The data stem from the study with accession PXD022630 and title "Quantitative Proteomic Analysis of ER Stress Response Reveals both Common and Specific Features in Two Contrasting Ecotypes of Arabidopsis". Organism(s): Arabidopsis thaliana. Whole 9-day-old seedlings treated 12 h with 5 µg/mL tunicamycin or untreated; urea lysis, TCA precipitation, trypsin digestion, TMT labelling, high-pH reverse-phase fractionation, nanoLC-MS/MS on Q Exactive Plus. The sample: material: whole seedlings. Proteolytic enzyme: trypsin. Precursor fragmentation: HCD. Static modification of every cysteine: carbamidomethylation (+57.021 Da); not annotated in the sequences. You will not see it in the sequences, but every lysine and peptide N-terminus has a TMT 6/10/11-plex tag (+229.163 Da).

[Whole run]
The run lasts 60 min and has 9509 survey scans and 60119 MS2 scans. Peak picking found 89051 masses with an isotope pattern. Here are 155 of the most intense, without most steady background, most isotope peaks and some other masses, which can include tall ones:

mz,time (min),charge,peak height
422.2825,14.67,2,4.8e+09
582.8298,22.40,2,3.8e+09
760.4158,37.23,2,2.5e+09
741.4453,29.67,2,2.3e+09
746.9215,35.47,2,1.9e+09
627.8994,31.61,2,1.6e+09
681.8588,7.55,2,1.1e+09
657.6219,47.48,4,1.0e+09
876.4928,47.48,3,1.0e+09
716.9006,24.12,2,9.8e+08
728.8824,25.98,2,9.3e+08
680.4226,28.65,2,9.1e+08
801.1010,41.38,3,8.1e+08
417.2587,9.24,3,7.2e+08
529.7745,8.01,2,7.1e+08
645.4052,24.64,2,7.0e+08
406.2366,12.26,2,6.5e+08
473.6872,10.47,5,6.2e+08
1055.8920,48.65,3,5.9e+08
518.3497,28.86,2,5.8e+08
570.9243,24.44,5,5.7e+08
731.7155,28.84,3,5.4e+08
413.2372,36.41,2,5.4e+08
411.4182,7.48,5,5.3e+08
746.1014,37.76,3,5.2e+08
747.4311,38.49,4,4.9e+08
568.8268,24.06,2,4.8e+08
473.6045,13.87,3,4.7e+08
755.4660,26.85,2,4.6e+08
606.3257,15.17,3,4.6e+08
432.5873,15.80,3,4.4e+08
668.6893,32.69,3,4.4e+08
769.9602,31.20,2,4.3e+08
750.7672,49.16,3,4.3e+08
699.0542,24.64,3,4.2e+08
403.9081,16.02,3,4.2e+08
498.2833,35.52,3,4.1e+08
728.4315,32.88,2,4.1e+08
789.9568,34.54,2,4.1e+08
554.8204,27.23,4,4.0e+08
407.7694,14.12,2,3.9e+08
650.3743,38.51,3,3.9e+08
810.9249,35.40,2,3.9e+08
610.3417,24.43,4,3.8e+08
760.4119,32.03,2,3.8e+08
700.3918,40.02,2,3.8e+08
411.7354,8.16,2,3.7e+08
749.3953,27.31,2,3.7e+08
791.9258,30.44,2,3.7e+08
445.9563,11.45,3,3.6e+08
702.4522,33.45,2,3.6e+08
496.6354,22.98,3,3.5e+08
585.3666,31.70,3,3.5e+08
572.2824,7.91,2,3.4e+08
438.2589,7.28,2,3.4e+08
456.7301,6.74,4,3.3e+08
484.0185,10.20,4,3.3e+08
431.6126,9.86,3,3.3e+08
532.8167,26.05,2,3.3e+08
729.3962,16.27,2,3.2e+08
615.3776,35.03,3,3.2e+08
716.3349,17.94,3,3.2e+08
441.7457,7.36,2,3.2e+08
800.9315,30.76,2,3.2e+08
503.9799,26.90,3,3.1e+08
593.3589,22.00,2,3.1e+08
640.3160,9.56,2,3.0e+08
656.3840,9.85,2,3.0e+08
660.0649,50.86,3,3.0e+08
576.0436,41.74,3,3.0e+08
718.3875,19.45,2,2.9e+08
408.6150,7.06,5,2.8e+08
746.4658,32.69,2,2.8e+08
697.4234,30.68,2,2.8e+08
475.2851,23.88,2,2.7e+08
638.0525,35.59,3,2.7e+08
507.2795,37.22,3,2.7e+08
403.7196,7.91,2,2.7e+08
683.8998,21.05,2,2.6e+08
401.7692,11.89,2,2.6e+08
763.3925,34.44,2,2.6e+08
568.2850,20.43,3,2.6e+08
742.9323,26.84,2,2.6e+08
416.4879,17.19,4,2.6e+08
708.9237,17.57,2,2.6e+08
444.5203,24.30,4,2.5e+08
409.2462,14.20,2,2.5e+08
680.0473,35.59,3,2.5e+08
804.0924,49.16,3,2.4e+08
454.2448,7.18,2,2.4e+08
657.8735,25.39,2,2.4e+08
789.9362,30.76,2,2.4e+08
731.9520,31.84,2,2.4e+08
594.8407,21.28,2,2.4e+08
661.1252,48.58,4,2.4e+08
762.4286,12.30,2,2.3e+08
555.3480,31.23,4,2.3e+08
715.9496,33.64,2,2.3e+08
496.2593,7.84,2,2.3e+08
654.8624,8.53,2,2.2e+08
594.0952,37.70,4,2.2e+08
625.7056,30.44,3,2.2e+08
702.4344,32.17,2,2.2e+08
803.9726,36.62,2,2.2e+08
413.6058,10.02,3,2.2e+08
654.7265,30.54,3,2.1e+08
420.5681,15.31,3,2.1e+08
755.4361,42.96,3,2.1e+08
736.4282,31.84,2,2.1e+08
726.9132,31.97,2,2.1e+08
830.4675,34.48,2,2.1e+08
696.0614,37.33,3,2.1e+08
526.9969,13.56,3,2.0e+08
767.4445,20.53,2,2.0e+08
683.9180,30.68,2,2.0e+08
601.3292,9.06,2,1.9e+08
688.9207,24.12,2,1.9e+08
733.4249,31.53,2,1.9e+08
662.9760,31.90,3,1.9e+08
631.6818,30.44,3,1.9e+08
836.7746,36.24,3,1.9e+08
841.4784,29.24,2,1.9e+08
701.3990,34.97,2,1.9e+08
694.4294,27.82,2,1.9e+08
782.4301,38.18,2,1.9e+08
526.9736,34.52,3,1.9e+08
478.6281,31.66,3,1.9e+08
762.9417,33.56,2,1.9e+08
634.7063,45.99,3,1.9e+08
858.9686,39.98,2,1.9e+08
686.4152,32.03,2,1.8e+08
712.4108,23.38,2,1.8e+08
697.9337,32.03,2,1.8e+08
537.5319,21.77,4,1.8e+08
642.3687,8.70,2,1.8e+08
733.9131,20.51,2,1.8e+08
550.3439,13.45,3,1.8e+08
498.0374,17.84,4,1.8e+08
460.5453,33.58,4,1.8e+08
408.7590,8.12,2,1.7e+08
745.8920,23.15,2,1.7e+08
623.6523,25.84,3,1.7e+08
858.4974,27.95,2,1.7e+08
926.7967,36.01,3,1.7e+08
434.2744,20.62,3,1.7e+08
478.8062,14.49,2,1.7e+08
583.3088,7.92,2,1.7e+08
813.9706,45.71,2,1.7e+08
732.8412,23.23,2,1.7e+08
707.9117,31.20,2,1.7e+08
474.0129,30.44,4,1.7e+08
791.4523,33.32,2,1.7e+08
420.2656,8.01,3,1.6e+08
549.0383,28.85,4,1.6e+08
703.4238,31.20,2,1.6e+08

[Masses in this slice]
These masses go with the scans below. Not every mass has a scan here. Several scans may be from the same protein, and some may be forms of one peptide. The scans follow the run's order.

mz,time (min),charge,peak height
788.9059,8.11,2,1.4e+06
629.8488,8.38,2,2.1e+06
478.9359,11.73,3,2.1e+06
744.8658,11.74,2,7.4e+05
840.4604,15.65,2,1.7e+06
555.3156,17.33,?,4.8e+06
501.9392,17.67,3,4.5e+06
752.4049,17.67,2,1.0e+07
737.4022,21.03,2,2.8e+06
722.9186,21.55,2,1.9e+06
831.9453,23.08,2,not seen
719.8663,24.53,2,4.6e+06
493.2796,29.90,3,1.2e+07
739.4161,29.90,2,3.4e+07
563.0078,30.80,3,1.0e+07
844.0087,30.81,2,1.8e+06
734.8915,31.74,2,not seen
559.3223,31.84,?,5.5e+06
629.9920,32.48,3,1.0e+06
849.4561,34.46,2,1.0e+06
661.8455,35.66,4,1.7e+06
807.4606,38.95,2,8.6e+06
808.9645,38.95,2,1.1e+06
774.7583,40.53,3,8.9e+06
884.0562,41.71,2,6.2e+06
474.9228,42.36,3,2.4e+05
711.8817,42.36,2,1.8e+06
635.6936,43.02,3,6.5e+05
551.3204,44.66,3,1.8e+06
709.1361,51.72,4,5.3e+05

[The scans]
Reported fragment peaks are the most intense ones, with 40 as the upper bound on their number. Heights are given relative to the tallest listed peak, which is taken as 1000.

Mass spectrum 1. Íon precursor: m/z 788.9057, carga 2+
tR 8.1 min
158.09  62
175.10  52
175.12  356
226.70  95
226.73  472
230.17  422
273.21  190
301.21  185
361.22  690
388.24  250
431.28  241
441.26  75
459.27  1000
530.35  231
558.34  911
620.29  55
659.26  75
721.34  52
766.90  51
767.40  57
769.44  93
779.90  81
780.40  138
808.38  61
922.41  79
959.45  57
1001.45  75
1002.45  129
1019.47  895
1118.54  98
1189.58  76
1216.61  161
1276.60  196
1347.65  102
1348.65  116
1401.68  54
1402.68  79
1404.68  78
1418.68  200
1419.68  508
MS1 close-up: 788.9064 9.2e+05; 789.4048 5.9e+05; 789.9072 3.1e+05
Top hit: ASAVPNSTGSDSVR
Est. probability: 99%
Peak identities: 158.09 = y1-NH3, 175.12 = y1, 230.17 = intact tag, 273.21 = a1, 301.21 = b1, 361.22 = y3, 388.24 = b2, 431.28 = a3, 441.26 = b3-H2O, 459.27 = b3, 530.35 = a4, 558.34 = b4, 620.29 = y6, 721.34 = y7, 769.44 = b6, 779.90 = prec-H2O++, 780.40 = prec-NH3++, 808.38 = y8, 922.41 = y9, 1001.45 = y10-H2O, 1002.45 = y10-NH3, 1019.47 = y10, 1118.54 = y11, 1189.58 = y12, 1216.61 = b11, 1276.60 = y13, 1402.68 = b13

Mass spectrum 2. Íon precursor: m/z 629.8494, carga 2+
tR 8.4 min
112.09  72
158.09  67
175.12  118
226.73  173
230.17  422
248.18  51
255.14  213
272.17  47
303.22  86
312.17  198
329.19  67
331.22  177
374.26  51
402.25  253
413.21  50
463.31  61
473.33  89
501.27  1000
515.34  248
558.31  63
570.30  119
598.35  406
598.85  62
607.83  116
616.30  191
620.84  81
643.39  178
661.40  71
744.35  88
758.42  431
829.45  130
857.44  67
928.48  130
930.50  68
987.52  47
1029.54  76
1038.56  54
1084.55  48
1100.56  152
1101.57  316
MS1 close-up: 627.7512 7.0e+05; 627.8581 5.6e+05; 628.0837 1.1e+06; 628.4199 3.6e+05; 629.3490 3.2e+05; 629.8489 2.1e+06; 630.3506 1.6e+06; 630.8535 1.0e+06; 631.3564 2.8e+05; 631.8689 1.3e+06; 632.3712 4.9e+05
Top hit: TAIQN[Deamidated]ATGPR
Est. probability: 99%
Peak identities: 112.09 = imm. R-NH3, 158.09 = y1-NH3, 175.12 = y1, 230.17 = intact tag, 255.14 = y2-NH3, 272.17 = y2, 303.22 = a1, 312.17 = y3-NH3, 329.19 = y3, 331.22 = b1, 374.26 = a2, 402.25 = b2, 413.21 = y4-NH3, 501.27 = y5, 515.34 = b3, 616.30 = y6, 620.84 = prec-H2O++, 643.39 = b4, 744.35 = y7, 758.42 = b5, 829.45 = b6, 857.44 = y8, 928.48 = y9, 930.50 = b7, 987.52 = b8

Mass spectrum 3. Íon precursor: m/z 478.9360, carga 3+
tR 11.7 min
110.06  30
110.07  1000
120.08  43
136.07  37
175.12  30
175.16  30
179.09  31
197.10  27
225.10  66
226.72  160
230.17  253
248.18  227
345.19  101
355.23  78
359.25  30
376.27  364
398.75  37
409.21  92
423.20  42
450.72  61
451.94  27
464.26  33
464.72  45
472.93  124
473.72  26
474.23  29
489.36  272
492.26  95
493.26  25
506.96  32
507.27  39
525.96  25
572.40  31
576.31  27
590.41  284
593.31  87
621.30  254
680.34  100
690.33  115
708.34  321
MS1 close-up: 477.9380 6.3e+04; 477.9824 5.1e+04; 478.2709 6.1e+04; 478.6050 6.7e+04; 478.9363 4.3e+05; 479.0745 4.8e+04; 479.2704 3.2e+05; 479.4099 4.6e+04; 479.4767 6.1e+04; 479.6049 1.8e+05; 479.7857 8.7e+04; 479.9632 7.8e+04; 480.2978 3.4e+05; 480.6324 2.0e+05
Top hit: DFESHTIK
Est. probability: 99%
Peak identities: 110.07 = imm. H, 120.08 = imm. F, 197.10 = int SH-CO, 225.10 = int SH, 230.17 = intact tag, 345.19 = b1, 355.23 = y4-H2O++, 359.25 = y1-NH3, 376.27 = y1, 398.75 = y5-H2O++, 423.20 = b5++, 464.72 = b6-H2O++, 472.93 = prec-H2O+++, 473.72 = b6++, 489.36 = y2, 492.26 = b2, 493.26 = b2 isotope, 572.40 = y3-H2O, 590.41 = y3, 593.31 = a3, 621.30 = b3, 680.34 = a4, 690.33 = b4-H2O, 708.34 = b4

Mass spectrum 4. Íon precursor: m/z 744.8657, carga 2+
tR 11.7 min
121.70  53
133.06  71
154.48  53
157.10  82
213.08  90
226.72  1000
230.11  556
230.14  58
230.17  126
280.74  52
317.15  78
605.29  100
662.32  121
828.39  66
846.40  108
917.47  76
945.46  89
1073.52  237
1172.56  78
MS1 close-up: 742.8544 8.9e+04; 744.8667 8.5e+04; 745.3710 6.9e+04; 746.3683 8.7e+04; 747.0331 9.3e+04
Top hit: SCQGPSVQVSPN
Est. probability: 99%
Peak identities: 133.06 = y1, 213.08 = y2-NH3, 230.11 = y2, 230.17 = intact tag, 317.15 = y3, 605.29 = b3, 662.32 = b4, 828.39 = b6-H2O, 846.40 = b6, 917.47 = a7, 945.46 = b7, 1073.52 = b8, 1172.56 = b9

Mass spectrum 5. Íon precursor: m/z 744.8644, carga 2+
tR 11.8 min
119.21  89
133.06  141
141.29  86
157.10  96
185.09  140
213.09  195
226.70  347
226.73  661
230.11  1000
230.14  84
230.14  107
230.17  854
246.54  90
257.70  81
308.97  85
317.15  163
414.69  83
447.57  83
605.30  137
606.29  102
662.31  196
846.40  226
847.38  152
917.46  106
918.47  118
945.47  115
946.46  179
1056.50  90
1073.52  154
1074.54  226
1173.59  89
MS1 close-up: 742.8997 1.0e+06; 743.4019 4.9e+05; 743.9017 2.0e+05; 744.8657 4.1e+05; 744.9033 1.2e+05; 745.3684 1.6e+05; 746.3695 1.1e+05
The same precursor as scan 4 and at about the same time. Recurring here: that scan's b3, b4, b6, b7, b8, y1, y2 and y3.
Top hit: SCQGPSVQVSPN
Est. probability: 99%
Peak identities: 133.06 = y1, 213.09 = y2-NH3, 230.11 = y2, 230.17 = intact tag, 317.15 = y3, 605.30 = b3, 606.29 = b3 isotope, 662.31 = b4, 846.40 = b6, 917.46 = a7, 918.47 = a7 isotope, 945.47 = b7, 1056.50 = b8-NH3, 1073.52 = b8

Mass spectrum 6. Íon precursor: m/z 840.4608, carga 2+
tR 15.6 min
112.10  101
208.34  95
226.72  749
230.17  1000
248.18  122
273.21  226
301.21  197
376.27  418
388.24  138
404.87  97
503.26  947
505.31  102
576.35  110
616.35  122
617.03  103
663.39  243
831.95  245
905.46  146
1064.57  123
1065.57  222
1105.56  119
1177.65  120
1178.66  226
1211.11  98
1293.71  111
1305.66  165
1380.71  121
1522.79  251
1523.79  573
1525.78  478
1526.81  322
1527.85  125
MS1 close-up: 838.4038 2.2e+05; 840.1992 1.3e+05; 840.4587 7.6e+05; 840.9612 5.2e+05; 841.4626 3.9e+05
Top hit: ASDLSGGSISAEK
Est. probability: 99%
Peak identities: 230.17 = intact tag, 273.21 = a1, 301.21 = b1, 376.27 = y1, 388.24 = b2, 503.26 = b3, 505.31 = y2, 576.35 = y3, 616.35 = b4, 663.39 = y4, 831.95 = prec-NH3++, 1064.57 = y9, 1177.65 = y10

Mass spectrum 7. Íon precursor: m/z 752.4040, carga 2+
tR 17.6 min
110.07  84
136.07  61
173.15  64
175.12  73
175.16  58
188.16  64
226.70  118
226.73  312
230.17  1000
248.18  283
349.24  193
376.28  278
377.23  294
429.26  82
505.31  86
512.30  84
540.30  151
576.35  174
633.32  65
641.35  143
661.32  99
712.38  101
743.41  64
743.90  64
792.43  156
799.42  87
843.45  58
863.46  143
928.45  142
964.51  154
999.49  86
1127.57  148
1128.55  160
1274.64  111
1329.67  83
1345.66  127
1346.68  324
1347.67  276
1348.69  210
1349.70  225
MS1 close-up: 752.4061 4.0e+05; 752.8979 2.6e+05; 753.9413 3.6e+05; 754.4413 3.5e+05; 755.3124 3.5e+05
Top hit: FYTASEAEK
Est. probability: 99%
Peak identities: 136.07 = imm. Y, 230.17 = intact tag, 349.24 = a1, 376.28 = y1, 377.23 = b1, 505.31 = y2, 512.30 = a2, 540.30 = b2, 576.35 = y3, 641.35 = b3, 712.38 = b4, 743.41 = prec-H2O++, 743.90 = prec-NH3++, 792.43 = y5, 799.42 = b5, 863.46 = y6, 928.45 = b6, 964.51 = y7, 999.49 = b7, 1127.57 = y8, 1128.55 = b8

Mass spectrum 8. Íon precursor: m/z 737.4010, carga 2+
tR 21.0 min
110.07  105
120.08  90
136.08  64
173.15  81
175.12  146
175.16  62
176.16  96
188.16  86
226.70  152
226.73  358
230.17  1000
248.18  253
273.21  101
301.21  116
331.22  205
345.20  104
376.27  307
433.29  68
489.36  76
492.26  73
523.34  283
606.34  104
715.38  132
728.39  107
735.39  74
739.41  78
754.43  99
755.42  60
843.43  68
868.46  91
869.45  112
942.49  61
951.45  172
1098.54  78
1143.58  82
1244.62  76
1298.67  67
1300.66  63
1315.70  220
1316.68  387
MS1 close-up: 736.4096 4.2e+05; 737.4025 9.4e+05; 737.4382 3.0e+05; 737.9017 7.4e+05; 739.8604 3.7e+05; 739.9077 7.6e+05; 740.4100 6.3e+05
Top hit: TFQETDFK
Est. probability: 99%
Peak identities: 120.08 = imm. F, 230.17 = intact tag, 331.22 = b1, 376.27 = y1, 523.34 = y2, 606.34 = b3, 728.39 = prec-H2O++, 735.39 = b4, 739.41 = y4, 868.46 = y5, 951.45 = b6, 1098.54 = b7, 1143.58 = y7

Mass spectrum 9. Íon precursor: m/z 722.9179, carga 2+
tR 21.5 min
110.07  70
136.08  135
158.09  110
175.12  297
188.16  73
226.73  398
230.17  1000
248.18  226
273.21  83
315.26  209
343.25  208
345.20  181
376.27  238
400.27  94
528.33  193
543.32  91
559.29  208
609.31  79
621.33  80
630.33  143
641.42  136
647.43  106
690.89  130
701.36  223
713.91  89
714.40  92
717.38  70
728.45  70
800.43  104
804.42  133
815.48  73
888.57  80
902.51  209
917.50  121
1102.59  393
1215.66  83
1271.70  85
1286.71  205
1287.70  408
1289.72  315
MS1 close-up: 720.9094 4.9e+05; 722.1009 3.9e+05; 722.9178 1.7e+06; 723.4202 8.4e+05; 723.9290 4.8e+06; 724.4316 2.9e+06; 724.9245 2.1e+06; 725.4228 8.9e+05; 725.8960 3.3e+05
Top hit: IGQISSSPLSAR
Est. probability: 99%
Peak identities: 158.09 = y1-NH3, 175.12 = y1, 230.17 = intact tag, 315.26 = a1, 343.25 = b1, 400.27 = b2, 528.33 = b3, 543.32 = y5, 641.42 = b4, 713.91 = prec-H2O++, 714.40 = prec-NH3++, 717.38 = y7, 728.45 = b5, 804.42 = y8, 815.48 = b6, 902.51 = b7, 917.50 = y9, 1102.59 = y11

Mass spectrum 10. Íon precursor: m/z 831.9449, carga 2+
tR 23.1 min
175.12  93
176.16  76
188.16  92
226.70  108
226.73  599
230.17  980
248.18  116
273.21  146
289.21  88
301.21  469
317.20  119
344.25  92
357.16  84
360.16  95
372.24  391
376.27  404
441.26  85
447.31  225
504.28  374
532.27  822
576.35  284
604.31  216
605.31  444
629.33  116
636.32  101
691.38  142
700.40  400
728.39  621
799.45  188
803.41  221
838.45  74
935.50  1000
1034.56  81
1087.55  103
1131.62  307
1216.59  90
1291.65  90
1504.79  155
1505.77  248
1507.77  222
Top hit: AACPVPFDEAK
Est. probability: 99%
Peak identities: 230.17 = intact tag, 273.21 = a1, 301.21 = b1, 344.25 = a2, 357.16 = int CPV, 360.16 = int PFD, 372.24 = b2, 376.27 = y1, 447.31 = y2, 504.28 = a3, 532.27 = b3, 576.35 = y3, 629.33 = b4, 691.38 = y4, 700.40 = a5, 728.39 = b5, 838.45 = y5, 935.50 = y6, 1034.56 = y7, 1087.55 = b8, 1131.62 = y8, 1216.59 = b9, 1291.65 = y9

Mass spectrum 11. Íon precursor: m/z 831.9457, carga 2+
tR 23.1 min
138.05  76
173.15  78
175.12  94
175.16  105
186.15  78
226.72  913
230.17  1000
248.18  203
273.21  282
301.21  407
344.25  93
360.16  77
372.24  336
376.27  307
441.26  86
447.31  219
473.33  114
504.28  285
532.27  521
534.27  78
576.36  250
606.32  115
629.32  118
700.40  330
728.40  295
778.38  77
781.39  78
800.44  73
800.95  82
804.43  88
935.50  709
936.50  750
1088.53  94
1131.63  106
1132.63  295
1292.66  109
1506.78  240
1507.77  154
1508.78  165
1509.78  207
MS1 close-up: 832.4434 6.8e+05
Same precursor as scan 10 and at about the same time. The peaks in common include scan 10's b2, b3, b4, b5, y1, y2, y3 and y6.
Top hit: AACPVPFDEAK
Est. probability: 99%
Peak identities: 230.17 = intact tag, 273.21 = a1, 301.21 = b1, 344.25 = a2, 360.16 = int PFD, 372.24 = b2, 376.27 = y1, 447.31 = y2, 504.28 = a3, 532.27 = b3, 576.36 = y3, 629.32 = b4, 700.40 = a5, 728.40 = b5, 935.50 = y6, 936.50 = y6 isotope

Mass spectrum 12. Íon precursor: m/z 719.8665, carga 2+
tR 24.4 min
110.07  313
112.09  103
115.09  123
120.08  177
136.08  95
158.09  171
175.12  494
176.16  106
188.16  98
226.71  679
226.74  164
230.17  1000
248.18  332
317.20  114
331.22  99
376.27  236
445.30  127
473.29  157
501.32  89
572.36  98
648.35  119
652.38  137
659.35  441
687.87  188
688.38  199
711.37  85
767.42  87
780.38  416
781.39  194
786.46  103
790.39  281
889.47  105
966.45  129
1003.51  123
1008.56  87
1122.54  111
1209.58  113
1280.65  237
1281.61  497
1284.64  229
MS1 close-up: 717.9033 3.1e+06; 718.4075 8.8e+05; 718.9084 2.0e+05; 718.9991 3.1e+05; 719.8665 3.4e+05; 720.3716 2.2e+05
Top hit: SGVADMVNFGGR
Est. probability: 99%
Peak identities: 112.09 = imm. R-NH3, 120.08 = imm. F, 158.09 = y1-NH3, 175.12 = y1, 230.17 = intact tag, 317.20 = b1, 445.30 = a3, 473.29 = b3, 659.35 = b5, 711.37 = prec-NH3++, 780.38 = y7, 781.39 = y7 isotope, 790.39 = b6, 889.47 = b7, 966.45 = y9, 1003.51 = b8, 1122.54 = y11

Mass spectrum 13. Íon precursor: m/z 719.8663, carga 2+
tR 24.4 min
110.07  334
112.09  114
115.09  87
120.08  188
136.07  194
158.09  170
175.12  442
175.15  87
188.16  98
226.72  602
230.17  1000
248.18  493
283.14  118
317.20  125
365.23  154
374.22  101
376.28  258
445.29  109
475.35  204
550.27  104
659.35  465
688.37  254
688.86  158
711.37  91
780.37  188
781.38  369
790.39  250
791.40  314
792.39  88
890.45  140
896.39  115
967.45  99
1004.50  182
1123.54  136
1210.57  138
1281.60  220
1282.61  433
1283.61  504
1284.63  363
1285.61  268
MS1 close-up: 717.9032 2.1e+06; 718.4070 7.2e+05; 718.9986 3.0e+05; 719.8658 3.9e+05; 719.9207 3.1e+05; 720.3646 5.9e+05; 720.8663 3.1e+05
The same precursor as scan 12 and at about the same time. Recurring here: scan 12's b1, b5, b6, y1 and y7.
Top hit: SGVADMVNFGGR
Est. probability: 99%
Peak identities: 112.09 = imm. R-NH3, 120.08 = imm. F, 158.09 = y1-NH3, 175.12 = y1, 230.17 = intact tag, 317.20 = b1, 374.22 = b2, 445.29 = a3, 550.27 = y5, 659.35 = b5, 780.37 = y7, 790.39 = b6

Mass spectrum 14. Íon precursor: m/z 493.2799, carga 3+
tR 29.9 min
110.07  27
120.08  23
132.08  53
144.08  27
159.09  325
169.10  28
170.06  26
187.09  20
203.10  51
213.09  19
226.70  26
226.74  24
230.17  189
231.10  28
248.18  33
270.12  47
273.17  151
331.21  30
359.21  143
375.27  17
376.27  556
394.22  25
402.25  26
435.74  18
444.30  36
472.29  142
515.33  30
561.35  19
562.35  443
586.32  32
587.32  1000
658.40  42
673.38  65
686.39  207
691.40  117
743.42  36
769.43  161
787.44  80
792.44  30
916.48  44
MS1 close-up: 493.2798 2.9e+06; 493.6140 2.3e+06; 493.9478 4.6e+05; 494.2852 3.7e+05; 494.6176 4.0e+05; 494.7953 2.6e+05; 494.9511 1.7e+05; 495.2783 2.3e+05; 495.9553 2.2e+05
Top hit: EIDVTEWK
Est. probability: 99%
Peak identities: 159.09 = imm. W, 203.10 = int TE-CO, 213.09 = int TE-H2O, 230.17 = intact tag, 231.10 = int TE, 273.17 = y2-NH3++, 331.21 = a1, 359.21 = b1, 376.27 = y1, 444.30 = a2, 472.29 = b2, 562.35 = y2, 587.32 = b3, 658.40 = a4, 673.38 = y3-H2O, 686.39 = b4, 691.40 = y3, 769.43 = b5-H2O, 787.44 = b5, 792.44 = y4, 916.48 = b6

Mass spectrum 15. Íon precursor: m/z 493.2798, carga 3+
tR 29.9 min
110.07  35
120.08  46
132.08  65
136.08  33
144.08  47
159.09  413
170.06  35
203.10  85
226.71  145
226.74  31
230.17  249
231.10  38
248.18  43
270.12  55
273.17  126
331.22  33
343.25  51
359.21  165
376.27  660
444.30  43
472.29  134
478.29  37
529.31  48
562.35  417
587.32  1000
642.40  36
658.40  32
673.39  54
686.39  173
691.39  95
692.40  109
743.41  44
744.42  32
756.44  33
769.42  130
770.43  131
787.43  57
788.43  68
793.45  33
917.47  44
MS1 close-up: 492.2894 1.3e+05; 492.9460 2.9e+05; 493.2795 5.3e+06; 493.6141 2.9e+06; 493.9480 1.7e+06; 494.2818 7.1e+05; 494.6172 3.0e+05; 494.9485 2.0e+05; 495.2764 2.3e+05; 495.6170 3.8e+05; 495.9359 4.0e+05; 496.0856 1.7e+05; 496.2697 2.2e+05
The same precursor as scan 14 and at about the same time. Recurring here: that scan's b1, b2, b3, b4, b5, y1, y2 and y3.
Top hit: EIDVTEWK
Est. probability: 99%
Peak identities: 159.09 = imm. W, 203.10 = int TE-CO, 230.17 = intact tag, 231.10 = int TE, 273.17 = y2-NH3++, 331.22 = a1, 359.21 = b1, 376.27 = y1, 444.30 = a2, 472.29 = b2, 562.35 = y2, 587.32 = b3, 658.40 = a4, 673.39 = y3-H2O, 686.39 = b4, 691.39 = y3, 769.42 = b5-H2O, 787.43 = b5

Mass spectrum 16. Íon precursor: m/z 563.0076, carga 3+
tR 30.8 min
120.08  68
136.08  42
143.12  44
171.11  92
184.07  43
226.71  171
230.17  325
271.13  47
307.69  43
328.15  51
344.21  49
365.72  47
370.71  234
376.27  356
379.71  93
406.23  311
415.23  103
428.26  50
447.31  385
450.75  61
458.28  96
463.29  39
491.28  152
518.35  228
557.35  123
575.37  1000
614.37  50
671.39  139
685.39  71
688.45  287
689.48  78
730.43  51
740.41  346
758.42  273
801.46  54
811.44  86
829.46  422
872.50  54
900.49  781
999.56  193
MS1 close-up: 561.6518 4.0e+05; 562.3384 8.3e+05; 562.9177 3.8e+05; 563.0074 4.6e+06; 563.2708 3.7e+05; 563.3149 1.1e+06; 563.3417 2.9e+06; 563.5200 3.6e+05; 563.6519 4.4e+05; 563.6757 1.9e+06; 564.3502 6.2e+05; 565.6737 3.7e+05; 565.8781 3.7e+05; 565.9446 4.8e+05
Top hit: IDVGGSAAVLGAAK
Est. probability: 99%
Peak identities: 143.12 = int AV-CO, 171.11 = int AV, 230.17 = intact tag, 376.27 = y1, 447.31 = y2, 458.28 = b2, 518.35 = y3, 557.35 = b3, 575.37 = y4, 614.37 = b4, 671.39 = b5, 688.45 = y5, 730.43 = a6, 740.41 = b6-H2O, 758.42 = b6, 801.46 = a7, 811.44 = b7-H2O, 829.46 = b7, 872.50 = a8, 900.49 = b8, 999.56 = b9

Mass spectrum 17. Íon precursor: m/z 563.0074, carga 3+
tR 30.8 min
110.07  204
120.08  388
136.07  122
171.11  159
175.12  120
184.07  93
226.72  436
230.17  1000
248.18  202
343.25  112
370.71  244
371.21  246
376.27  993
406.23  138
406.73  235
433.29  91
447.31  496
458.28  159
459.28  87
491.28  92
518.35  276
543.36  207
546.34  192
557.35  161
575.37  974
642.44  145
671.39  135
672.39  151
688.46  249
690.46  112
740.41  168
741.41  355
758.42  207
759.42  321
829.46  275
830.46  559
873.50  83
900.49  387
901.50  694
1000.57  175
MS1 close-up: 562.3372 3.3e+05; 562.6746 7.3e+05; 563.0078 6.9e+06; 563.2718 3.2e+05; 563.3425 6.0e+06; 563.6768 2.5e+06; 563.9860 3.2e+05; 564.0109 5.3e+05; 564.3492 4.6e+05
The same precursor as scan 16 and at about the same time. The peaks in common include scan 16's b6, b7, b8, y1, y2, y3, y4 and y5.
Top hit: IDVGGSAAVLGAAK
Est. probability: 99%
Peak identities: 171.11 = int AV, 230.17 = intact tag, 343.25 = b1, 376.27 = y1, 447.31 = y2, 458.28 = b2, 459.28 = b2 isotope, 518.35 = y3, 557.35 = b3, 575.37 = y4, 671.39 = b5, 688.46 = y5, 740.41 = b6-H2O, 758.42 = b6, 829.46 = b7, 900.49 = b8

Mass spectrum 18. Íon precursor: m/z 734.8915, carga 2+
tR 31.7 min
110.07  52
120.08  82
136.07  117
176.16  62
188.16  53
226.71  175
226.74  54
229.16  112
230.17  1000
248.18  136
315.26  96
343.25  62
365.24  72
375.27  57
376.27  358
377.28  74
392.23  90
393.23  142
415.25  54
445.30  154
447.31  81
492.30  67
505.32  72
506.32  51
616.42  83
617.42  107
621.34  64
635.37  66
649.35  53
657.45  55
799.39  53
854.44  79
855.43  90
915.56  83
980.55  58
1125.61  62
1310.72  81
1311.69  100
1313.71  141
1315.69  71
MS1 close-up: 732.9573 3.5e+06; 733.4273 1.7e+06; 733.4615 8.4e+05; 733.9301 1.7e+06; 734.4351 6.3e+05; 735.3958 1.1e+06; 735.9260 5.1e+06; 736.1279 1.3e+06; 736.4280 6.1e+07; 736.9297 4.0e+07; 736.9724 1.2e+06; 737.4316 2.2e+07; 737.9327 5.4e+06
Top hit: YENYFFK
Est. probability: 99%
Peak identities: 120.08 = imm. F, 136.07 = imm. Y, 230.17 = intact tag, 365.24 = a1, 376.27 = y1, 377.28 = y1 isotope, 393.23 = b1, 506.32 = y2-NH3, 799.39 = b4

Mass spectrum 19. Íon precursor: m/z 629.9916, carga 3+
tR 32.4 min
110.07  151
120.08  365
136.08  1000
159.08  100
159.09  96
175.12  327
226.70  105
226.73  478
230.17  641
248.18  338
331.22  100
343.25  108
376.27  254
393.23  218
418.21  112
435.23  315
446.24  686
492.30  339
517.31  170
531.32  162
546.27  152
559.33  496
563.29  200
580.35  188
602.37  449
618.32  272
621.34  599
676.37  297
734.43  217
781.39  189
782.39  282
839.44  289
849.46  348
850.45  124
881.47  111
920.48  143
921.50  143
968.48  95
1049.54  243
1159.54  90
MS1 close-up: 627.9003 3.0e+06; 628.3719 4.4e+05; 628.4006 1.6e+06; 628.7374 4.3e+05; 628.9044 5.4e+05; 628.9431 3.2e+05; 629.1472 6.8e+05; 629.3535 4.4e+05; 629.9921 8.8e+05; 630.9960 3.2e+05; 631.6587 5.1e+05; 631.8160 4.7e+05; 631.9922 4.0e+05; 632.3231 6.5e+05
Top hit: YVELN[Deamidated]AEYIQPYR
Est. probability: 99%
Peak identities: 136.08 = imm. Y, 175.12 = y1, 230.17 = intact tag, 393.23 = b1, 418.21 = y3-NH3, 435.23 = y3, 492.30 = b2, 546.27 = y4-NH3, 563.29 = y4, 621.34 = b3, 676.37 = y5, 734.43 = b4, 839.44 = y6, 849.46 = b5, 850.45 = b5 isotope, 920.48 = b6, 968.48 = y7, 1049.54 = b7

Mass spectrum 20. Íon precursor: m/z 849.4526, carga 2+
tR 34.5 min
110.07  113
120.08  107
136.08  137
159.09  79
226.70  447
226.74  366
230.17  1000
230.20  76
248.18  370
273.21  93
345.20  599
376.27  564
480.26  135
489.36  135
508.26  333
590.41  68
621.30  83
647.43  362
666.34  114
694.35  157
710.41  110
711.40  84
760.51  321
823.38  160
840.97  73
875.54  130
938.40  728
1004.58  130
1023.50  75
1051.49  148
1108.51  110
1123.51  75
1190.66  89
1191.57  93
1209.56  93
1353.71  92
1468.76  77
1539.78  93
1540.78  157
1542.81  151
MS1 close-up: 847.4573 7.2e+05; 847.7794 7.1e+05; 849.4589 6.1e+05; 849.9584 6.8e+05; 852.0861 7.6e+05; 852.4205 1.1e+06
Top hit: DYWEDIGTIK
Est. probability: 90%
Peak identities: 136.08 = imm. Y, 159.09 = imm. W, 230.17 = intact tag, 345.20 = b1, 376.27 = y1, 480.26 = a2, 489.36 = y2, 508.26 = b2, 590.41 = y3, 647.43 = y4, 666.34 = a3, 760.51 = y5, 823.38 = b4, 875.54 = y6, 938.40 = b5, 1004.58 = y7, 1023.50 = a6, 1051.49 = b6, 1108.51 = b7, 1190.66 = y8, 1209.56 = b8, 1353.71 = y9

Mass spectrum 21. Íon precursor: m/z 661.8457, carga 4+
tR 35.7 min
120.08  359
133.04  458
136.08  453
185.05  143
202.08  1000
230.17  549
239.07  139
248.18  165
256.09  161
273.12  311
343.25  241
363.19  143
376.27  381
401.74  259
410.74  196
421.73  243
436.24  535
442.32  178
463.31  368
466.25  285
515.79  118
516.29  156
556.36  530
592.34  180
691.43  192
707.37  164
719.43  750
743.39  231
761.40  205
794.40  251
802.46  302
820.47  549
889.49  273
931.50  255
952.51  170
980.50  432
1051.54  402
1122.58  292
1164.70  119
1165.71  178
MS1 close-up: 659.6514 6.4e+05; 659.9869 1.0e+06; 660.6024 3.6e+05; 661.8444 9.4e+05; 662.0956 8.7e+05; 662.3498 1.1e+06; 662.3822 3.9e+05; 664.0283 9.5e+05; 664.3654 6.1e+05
Top hit: ASQASSVAVVLASSESFSDESK
Est. probability: 90%
Peak identities: 120.08 = imm. F, 230.17 = intact tag, 376.27 = y1, 463.31 = y2, 516.29 = b3, 592.34 = y3, 707.37 = y4, 743.39 = b6-H2O, 761.40 = b6, 794.40 = y5, 931.50 = b8

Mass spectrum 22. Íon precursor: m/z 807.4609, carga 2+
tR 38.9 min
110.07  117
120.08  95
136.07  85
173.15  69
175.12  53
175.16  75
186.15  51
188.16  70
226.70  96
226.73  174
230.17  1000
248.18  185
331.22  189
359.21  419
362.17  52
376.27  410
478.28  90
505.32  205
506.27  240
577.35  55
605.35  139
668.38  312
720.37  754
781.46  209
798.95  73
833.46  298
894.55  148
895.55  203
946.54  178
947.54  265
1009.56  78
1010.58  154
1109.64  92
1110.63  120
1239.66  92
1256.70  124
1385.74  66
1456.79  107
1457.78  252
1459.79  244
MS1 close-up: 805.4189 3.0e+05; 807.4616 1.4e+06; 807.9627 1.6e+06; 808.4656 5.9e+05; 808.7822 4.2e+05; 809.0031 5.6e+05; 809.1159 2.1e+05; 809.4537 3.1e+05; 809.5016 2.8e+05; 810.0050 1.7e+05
Top hit: EFVDIIYEK
Est. probability: 99%
Peak identities: 120.08 = imm. F, 136.07 = imm. Y, 230.17 = intact tag, 331.22 = a1, 359.21 = b1, 362.17 = int FVD, 376.27 = y1, 478.28 = a2, 505.32 = y2, 506.27 = b2, 577.35 = a3, 605.35 = b3, 668.38 = y3, 720.37 = b4, 781.46 = y4, 798.95 = prec-NH3++, 833.46 = b5, 894.55 = y5, 946.54 = b6, 1009.56 = y6

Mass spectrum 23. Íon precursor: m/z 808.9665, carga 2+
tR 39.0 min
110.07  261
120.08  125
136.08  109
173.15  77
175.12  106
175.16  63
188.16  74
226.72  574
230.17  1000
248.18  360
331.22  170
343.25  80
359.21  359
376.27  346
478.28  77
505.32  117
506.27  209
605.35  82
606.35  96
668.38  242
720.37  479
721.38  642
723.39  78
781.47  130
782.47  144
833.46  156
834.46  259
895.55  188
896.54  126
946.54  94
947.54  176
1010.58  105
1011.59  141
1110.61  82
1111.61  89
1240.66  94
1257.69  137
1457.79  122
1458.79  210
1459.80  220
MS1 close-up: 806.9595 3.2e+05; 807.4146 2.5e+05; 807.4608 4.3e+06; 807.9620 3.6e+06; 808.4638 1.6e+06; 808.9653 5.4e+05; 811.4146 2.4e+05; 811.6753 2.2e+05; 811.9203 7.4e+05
Top hit: EFVDIIYEK as its M+3 isotope
Est. probability: 99%
Peak identities: 120.08 = imm. F, 136.08 = imm. Y, 230.17 = intact tag, 331.22 = a1, 359.21 = b1, 376.27 = y1, 478.28 = a2, 505.32 = y2, 506.27 = b2, 605.35 = b3, 606.35 = b3 isotope, 668.38 = y3, 720.37 = b4, 721.38 = b4 isotope, 781.47 = y4, 782.47 = y4 isotope, 833.46 = b5, 834.46 = b5 isotope, 946.54 = b6, 947.54 = b6 isotope

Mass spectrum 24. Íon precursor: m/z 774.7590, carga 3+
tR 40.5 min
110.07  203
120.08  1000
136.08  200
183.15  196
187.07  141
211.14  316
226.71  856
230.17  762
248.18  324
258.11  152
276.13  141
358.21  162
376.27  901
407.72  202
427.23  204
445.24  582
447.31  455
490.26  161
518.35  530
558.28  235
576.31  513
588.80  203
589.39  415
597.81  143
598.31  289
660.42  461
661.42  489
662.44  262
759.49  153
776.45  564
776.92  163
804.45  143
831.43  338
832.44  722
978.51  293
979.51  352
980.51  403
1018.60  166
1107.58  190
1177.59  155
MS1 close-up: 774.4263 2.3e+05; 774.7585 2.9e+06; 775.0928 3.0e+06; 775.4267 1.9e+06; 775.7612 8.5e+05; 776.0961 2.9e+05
Top hit: SASTPSAFQSLGEAVAAAAK
Est. probability: 90%
Peak identities: 120.08 = imm. F, 230.17 = intact tag, 258.11 = int GEA, 376.27 = y1, 447.31 = y2, 518.35 = y3, 576.31 = b4, 589.39 = y4, 660.42 = y5, 759.49 = y6, 831.43 = b7, 978.51 = b8, 979.51 = b8 isotope, 980.51 = b8 2nd isotope

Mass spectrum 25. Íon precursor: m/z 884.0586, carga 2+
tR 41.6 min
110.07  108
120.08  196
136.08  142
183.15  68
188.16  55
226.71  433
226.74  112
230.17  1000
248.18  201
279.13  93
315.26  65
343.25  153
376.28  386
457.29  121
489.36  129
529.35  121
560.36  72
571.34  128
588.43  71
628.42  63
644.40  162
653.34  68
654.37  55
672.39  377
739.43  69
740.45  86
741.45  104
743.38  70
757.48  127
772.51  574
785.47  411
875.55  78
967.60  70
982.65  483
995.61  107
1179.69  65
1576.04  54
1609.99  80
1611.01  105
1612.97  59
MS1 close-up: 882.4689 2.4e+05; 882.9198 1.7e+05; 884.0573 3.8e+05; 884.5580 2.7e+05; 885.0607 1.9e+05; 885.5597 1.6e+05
Top hit: INNTLPLPSVLK
Est. probability: 99%
Peak identities: 230.17 = intact tag, 315.26 = a1, 343.25 = b1, 376.28 = y1, 457.29 = b2, 489.36 = y2, 571.34 = b3, 588.43 = y3, 644.40 = a4, 654.37 = b4-H2O, 672.39 = b4, 757.48 = a5, 772.51 = y5, 785.47 = b5, 875.55 = prec-NH3++, 967.60 = a7, 982.65 = y7, 995.61 = b7, 1179.69 = b9

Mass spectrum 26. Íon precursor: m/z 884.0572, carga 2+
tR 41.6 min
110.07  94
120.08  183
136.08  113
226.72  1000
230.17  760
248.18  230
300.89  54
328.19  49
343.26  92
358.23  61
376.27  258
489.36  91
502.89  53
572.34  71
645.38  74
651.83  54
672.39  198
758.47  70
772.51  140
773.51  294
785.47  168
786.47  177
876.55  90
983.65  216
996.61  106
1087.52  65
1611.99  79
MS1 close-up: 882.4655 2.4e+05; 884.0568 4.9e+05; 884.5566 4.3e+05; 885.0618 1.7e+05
The same precursor as scan 25 and at about the same time. Recurring here: that scan's b1, b4, b5, y1, y2 and y5.
Top hit: INNTLPLPSVLK
Est. probability: 99%
Peak identities: 230.17 = intact tag, 343.26 = b1, 376.27 = y1, 489.36 = y2, 672.39 = b4, 772.51 = y5, 785.47 = b5

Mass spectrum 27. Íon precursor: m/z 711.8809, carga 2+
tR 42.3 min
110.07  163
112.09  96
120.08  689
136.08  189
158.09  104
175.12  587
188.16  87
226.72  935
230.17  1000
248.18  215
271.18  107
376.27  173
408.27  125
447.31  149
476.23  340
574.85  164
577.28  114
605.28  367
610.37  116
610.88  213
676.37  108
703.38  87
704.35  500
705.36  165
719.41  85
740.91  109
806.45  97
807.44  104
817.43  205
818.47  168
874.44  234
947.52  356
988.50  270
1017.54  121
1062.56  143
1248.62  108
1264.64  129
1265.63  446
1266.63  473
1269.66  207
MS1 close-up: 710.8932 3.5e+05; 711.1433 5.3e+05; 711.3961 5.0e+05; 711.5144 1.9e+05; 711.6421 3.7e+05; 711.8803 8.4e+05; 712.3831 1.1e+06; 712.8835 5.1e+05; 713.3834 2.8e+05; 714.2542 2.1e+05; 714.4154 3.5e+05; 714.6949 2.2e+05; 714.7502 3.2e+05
Top hit: MDEVIGNFLR
Est. probability: 99%
Peak identities: 112.09 = imm. R-NH3, 120.08 = imm. F, 158.09 = y1-NH3, 175.12 = y1, 230.17 = intact tag, 271.18 = y2-NH3, 476.23 = b2, 577.28 = a3, 605.28 = b3, 703.38 = prec-NH3++, 704.35 = b4, 705.36 = b4 isotope, 719.41 = y6, 817.43 = b5, 818.47 = y7, 874.44 = b6, 947.52 = y8, 988.50 = b7, 1062.56 = y9, 1248.62 = b9

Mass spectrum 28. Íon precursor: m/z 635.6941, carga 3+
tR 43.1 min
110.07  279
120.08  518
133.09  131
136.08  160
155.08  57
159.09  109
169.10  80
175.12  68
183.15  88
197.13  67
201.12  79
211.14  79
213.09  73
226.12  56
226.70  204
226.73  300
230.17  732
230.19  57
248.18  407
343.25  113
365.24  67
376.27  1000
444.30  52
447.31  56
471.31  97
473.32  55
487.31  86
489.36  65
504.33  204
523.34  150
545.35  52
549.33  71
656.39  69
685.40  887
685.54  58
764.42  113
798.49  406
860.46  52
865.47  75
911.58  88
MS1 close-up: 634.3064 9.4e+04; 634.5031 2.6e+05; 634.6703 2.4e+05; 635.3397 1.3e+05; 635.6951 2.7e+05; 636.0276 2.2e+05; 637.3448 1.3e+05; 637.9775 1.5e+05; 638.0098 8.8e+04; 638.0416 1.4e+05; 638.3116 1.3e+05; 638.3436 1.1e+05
Top hit: GLAVDIIETEMQK
Est. probability: 99%
Peak identities: 230.17 = intact tag, 376.27 = y1, 471.31 = b3, 487.31 = y2-NH3, 504.33 = y2, 685.40 = b5, 764.42 = y4, 798.49 = b6, 865.47 = y5, 911.58 = b7

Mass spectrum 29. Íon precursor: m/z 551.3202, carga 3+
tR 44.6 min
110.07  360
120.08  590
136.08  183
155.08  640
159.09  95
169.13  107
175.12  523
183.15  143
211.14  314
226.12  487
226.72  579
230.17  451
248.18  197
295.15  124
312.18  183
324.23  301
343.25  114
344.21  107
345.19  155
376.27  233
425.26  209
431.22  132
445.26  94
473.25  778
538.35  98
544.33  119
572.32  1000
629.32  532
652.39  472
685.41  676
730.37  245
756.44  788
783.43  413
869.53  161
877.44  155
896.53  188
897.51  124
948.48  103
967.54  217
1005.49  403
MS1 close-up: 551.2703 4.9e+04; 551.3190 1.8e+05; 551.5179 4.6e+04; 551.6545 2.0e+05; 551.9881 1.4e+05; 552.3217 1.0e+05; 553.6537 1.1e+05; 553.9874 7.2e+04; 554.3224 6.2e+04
Top hit: NEVIALMNLLHR
Est. probability: 99%
Peak identities: 110.07 = imm. H, 175.12 = y1, 230.17 = intact tag, 295.15 = y2-NH3, 312.18 = y2, 344.21 = b1, 425.26 = y3, 445.26 = a2, 473.25 = b2, 538.35 = y4, 544.33 = a3, 572.32 = b3, 652.39 = y5, 685.41 = b4, 756.44 = b5, 783.43 = y6, 869.53 = b6, 967.54 = y8

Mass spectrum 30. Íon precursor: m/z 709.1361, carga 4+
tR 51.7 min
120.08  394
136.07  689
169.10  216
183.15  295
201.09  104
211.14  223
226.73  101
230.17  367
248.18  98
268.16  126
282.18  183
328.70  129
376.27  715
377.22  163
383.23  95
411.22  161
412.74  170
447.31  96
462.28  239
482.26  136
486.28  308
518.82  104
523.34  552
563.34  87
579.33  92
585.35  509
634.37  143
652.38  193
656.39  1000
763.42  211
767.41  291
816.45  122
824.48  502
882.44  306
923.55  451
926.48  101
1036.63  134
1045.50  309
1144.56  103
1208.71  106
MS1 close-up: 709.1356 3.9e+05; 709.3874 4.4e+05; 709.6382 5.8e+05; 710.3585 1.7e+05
Top hit: ANAVAPAVIATPLAEAVYDDEFK
Est. probability: 99%
Peak identities: 120.08 = imm. F, 136.07 = imm. Y, 169.10 = int AP, 183.15 = int PL-CO, 201.09 = int AE, 211.14 = int PL, 230.17 = intact tag, 268.16 = int VAP, 282.18 = int PLA, 376.27 = y1, 383.23 = int IATP, 411.22 = int PLAE, 482.26 = int PLAEA, 486.28 = b3, 523.34 = y2, 585.35 = b4, 634.37 = y3-H2O, 652.38 = y3, 656.39 = b5, 767.41 = y4, 824.48 = b7, 882.44 = y5, 923.55 = b8, 1036.63 = b9, 1045.50 = y6, 1144.56 = y7, 1208.71 = b11

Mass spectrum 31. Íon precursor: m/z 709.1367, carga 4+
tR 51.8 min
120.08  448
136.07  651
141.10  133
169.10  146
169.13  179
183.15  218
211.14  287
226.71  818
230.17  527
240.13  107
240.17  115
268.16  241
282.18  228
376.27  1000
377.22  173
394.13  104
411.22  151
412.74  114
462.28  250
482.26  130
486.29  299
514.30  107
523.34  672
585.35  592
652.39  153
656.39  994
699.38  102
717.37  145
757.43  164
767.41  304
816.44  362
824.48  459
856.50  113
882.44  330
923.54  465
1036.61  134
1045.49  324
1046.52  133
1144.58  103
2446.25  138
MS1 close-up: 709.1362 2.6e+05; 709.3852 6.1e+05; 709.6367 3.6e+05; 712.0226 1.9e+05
The same precursor as scan 30 and at about the same time. Recurring here: that scan's b9, y1, y2, y3, y4, y5, y6 and y7.
Top hit: ANAVAPAVIATPLAEAVYDDEFK
Est. probability: 99%
Peak identities: 120.08 = imm. F, 136.07 = imm. Y, 141.10 = int AP-CO, 169.10 = int AP, 183.15 = int PL-CO, 211.14 = int PL, 230.17 = intact tag, 240.13 = int APA, 268.16 = int VAP, 282.18 = int PLA, 376.27 = y1, 394.13 = int YDD, 411.22 = int PLAE, 482.26 = int PLAEA, 486.29 = b3, 523.34 = y2, 585.35 = b4, 652.39 = y3, 656.39 = b5, 767.41 = y4, 824.48 = b7, 882.44 = y5, 923.54 = b8, 1036.61 = b9, 1045.49 = y6, 1144.58 = y7

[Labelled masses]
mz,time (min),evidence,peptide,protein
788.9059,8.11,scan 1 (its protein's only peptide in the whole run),ASAVPNSTGSDSVR,ATL6 (rests on one peptide)
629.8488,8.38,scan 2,TAIQN[Deamidated]ATGPR,DRP3B (or a close relative)
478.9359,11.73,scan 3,DFESHTIK,"Signal transducer, putative (DUF3550/UPF0682) (F4J153)"
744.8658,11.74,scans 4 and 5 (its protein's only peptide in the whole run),SCQGPSVQVSPN,Tetratricopeptide repeat (TPR)-like superfamily protein (A0A178UIA4) (rests on one peptide)
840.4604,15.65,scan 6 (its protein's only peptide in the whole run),ASDLSGGSISAEK,SMT3 (rests on one peptide)
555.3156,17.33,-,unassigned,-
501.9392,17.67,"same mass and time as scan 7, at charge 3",FYTASEAEK,MENB
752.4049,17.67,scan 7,FYTASEAEK,MENB
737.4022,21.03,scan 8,TFQETDFK,"Signal transducer, putative (DUF3550/UPF0682) (F4J153)"
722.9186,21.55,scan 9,IGQISSSPLSAR,"Signal transducer, putative (DUF3550/UPF0682) (F4J153)"
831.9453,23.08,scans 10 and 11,AACPVPFDEAK,AERO2
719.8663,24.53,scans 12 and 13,SGVADMVNFGGR,LAP3
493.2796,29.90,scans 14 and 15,EIDVTEWK,LAP3 (or a close relative)
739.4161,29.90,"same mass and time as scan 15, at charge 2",EIDVTEWK,LAP3 (or a close relative)
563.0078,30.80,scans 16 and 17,IDVGGSAAVLGAAK,LAP3
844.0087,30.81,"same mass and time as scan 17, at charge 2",IDVGGSAAVLGAAK,LAP3
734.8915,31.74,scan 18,YENYFFK,"Signal transducer, putative (DUF3550/UPF0682) (F4J153)"
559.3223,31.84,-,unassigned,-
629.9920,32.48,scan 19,YVELN[Deamidated]AEYIQPYR,PFP-BETA1
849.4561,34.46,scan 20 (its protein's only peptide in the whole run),DYWEDIGTIK,APL3 (or a close relative) (rests on one peptide)
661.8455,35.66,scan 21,ASQASSVAVVLASSESFSDESK,LAP3
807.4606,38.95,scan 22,EFVDIIYEK,MENB
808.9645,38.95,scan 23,EFVDIIYEK as its M+3 isotope,MENB
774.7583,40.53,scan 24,SASTPSAFQSLGEAVAAAAK,LAP3 (or a close relative)
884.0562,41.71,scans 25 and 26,INNTLPLPSVLK,PFP-BETA1
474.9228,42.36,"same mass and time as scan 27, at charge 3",MDEVIGNFLR,DRP3B
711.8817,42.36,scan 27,MDEVIGNFLR,DRP3B
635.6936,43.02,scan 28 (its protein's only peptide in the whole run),GLAVDIIETEMQK,OBAP2A (rests on one peptide)
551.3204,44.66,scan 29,NEVIALMNLLHR,AERO2
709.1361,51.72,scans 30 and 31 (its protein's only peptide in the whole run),ANAVAPAVIATPLAEAVYDDEFK,At1g07440 (rests on one peptide)

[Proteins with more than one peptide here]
- Scans 2 and 27: 2 peptides of Dynamin-related protein 3B (DRP3B, Q8LFT2). These scans cover residues 410-419 and 477-486 of its 780 residues. 1 of the peptides could also come from a close relative.
- Scans 3, 8, 9 and 18: 4 peptides of Signal transducer, putative (DUF3550/UPF0682) (At3g03570, F4J153). These scans cover residues 42-48, 168-175, 333-344 and 356-363 of its 607 residues.
- Scans 7, 22 and 23: 2 peptides of 1,4-dihydroxy-2-naphthoyl-CoA synthase, peroxisomal (MENB, Q8GYN9). These scans cover residues 73-81 and 241-249 of its 337 residues.
- Scans 10, 11 and 29: 2 peptides of Endoplasmic reticulum oxidoreductin-2 (AERO2, Q7X9I4). These scans cover residues 334-344 and 413-424 of its 472 residues.
- Scans 12, 13, 14, 15, 16, 17, 21 and 24: 5 peptides of Leucine aminopeptidase 3, chloroplastic (LAP3, Q8RX72). These scans cover residues 84-91, 165-206, 374-387 and 515-526 of its 581 residues. 2 of the peptides could also come from a close relative.
- Scans 19, 25 and 26: 2 peptides of Pyrophosphate--fructose 6-phosphate 1-phosphotransferase subunit beta 1 (PFP-BETA1, Q8W4M5). These scans cover residues 37-48 and 145-157 of its 566 residues.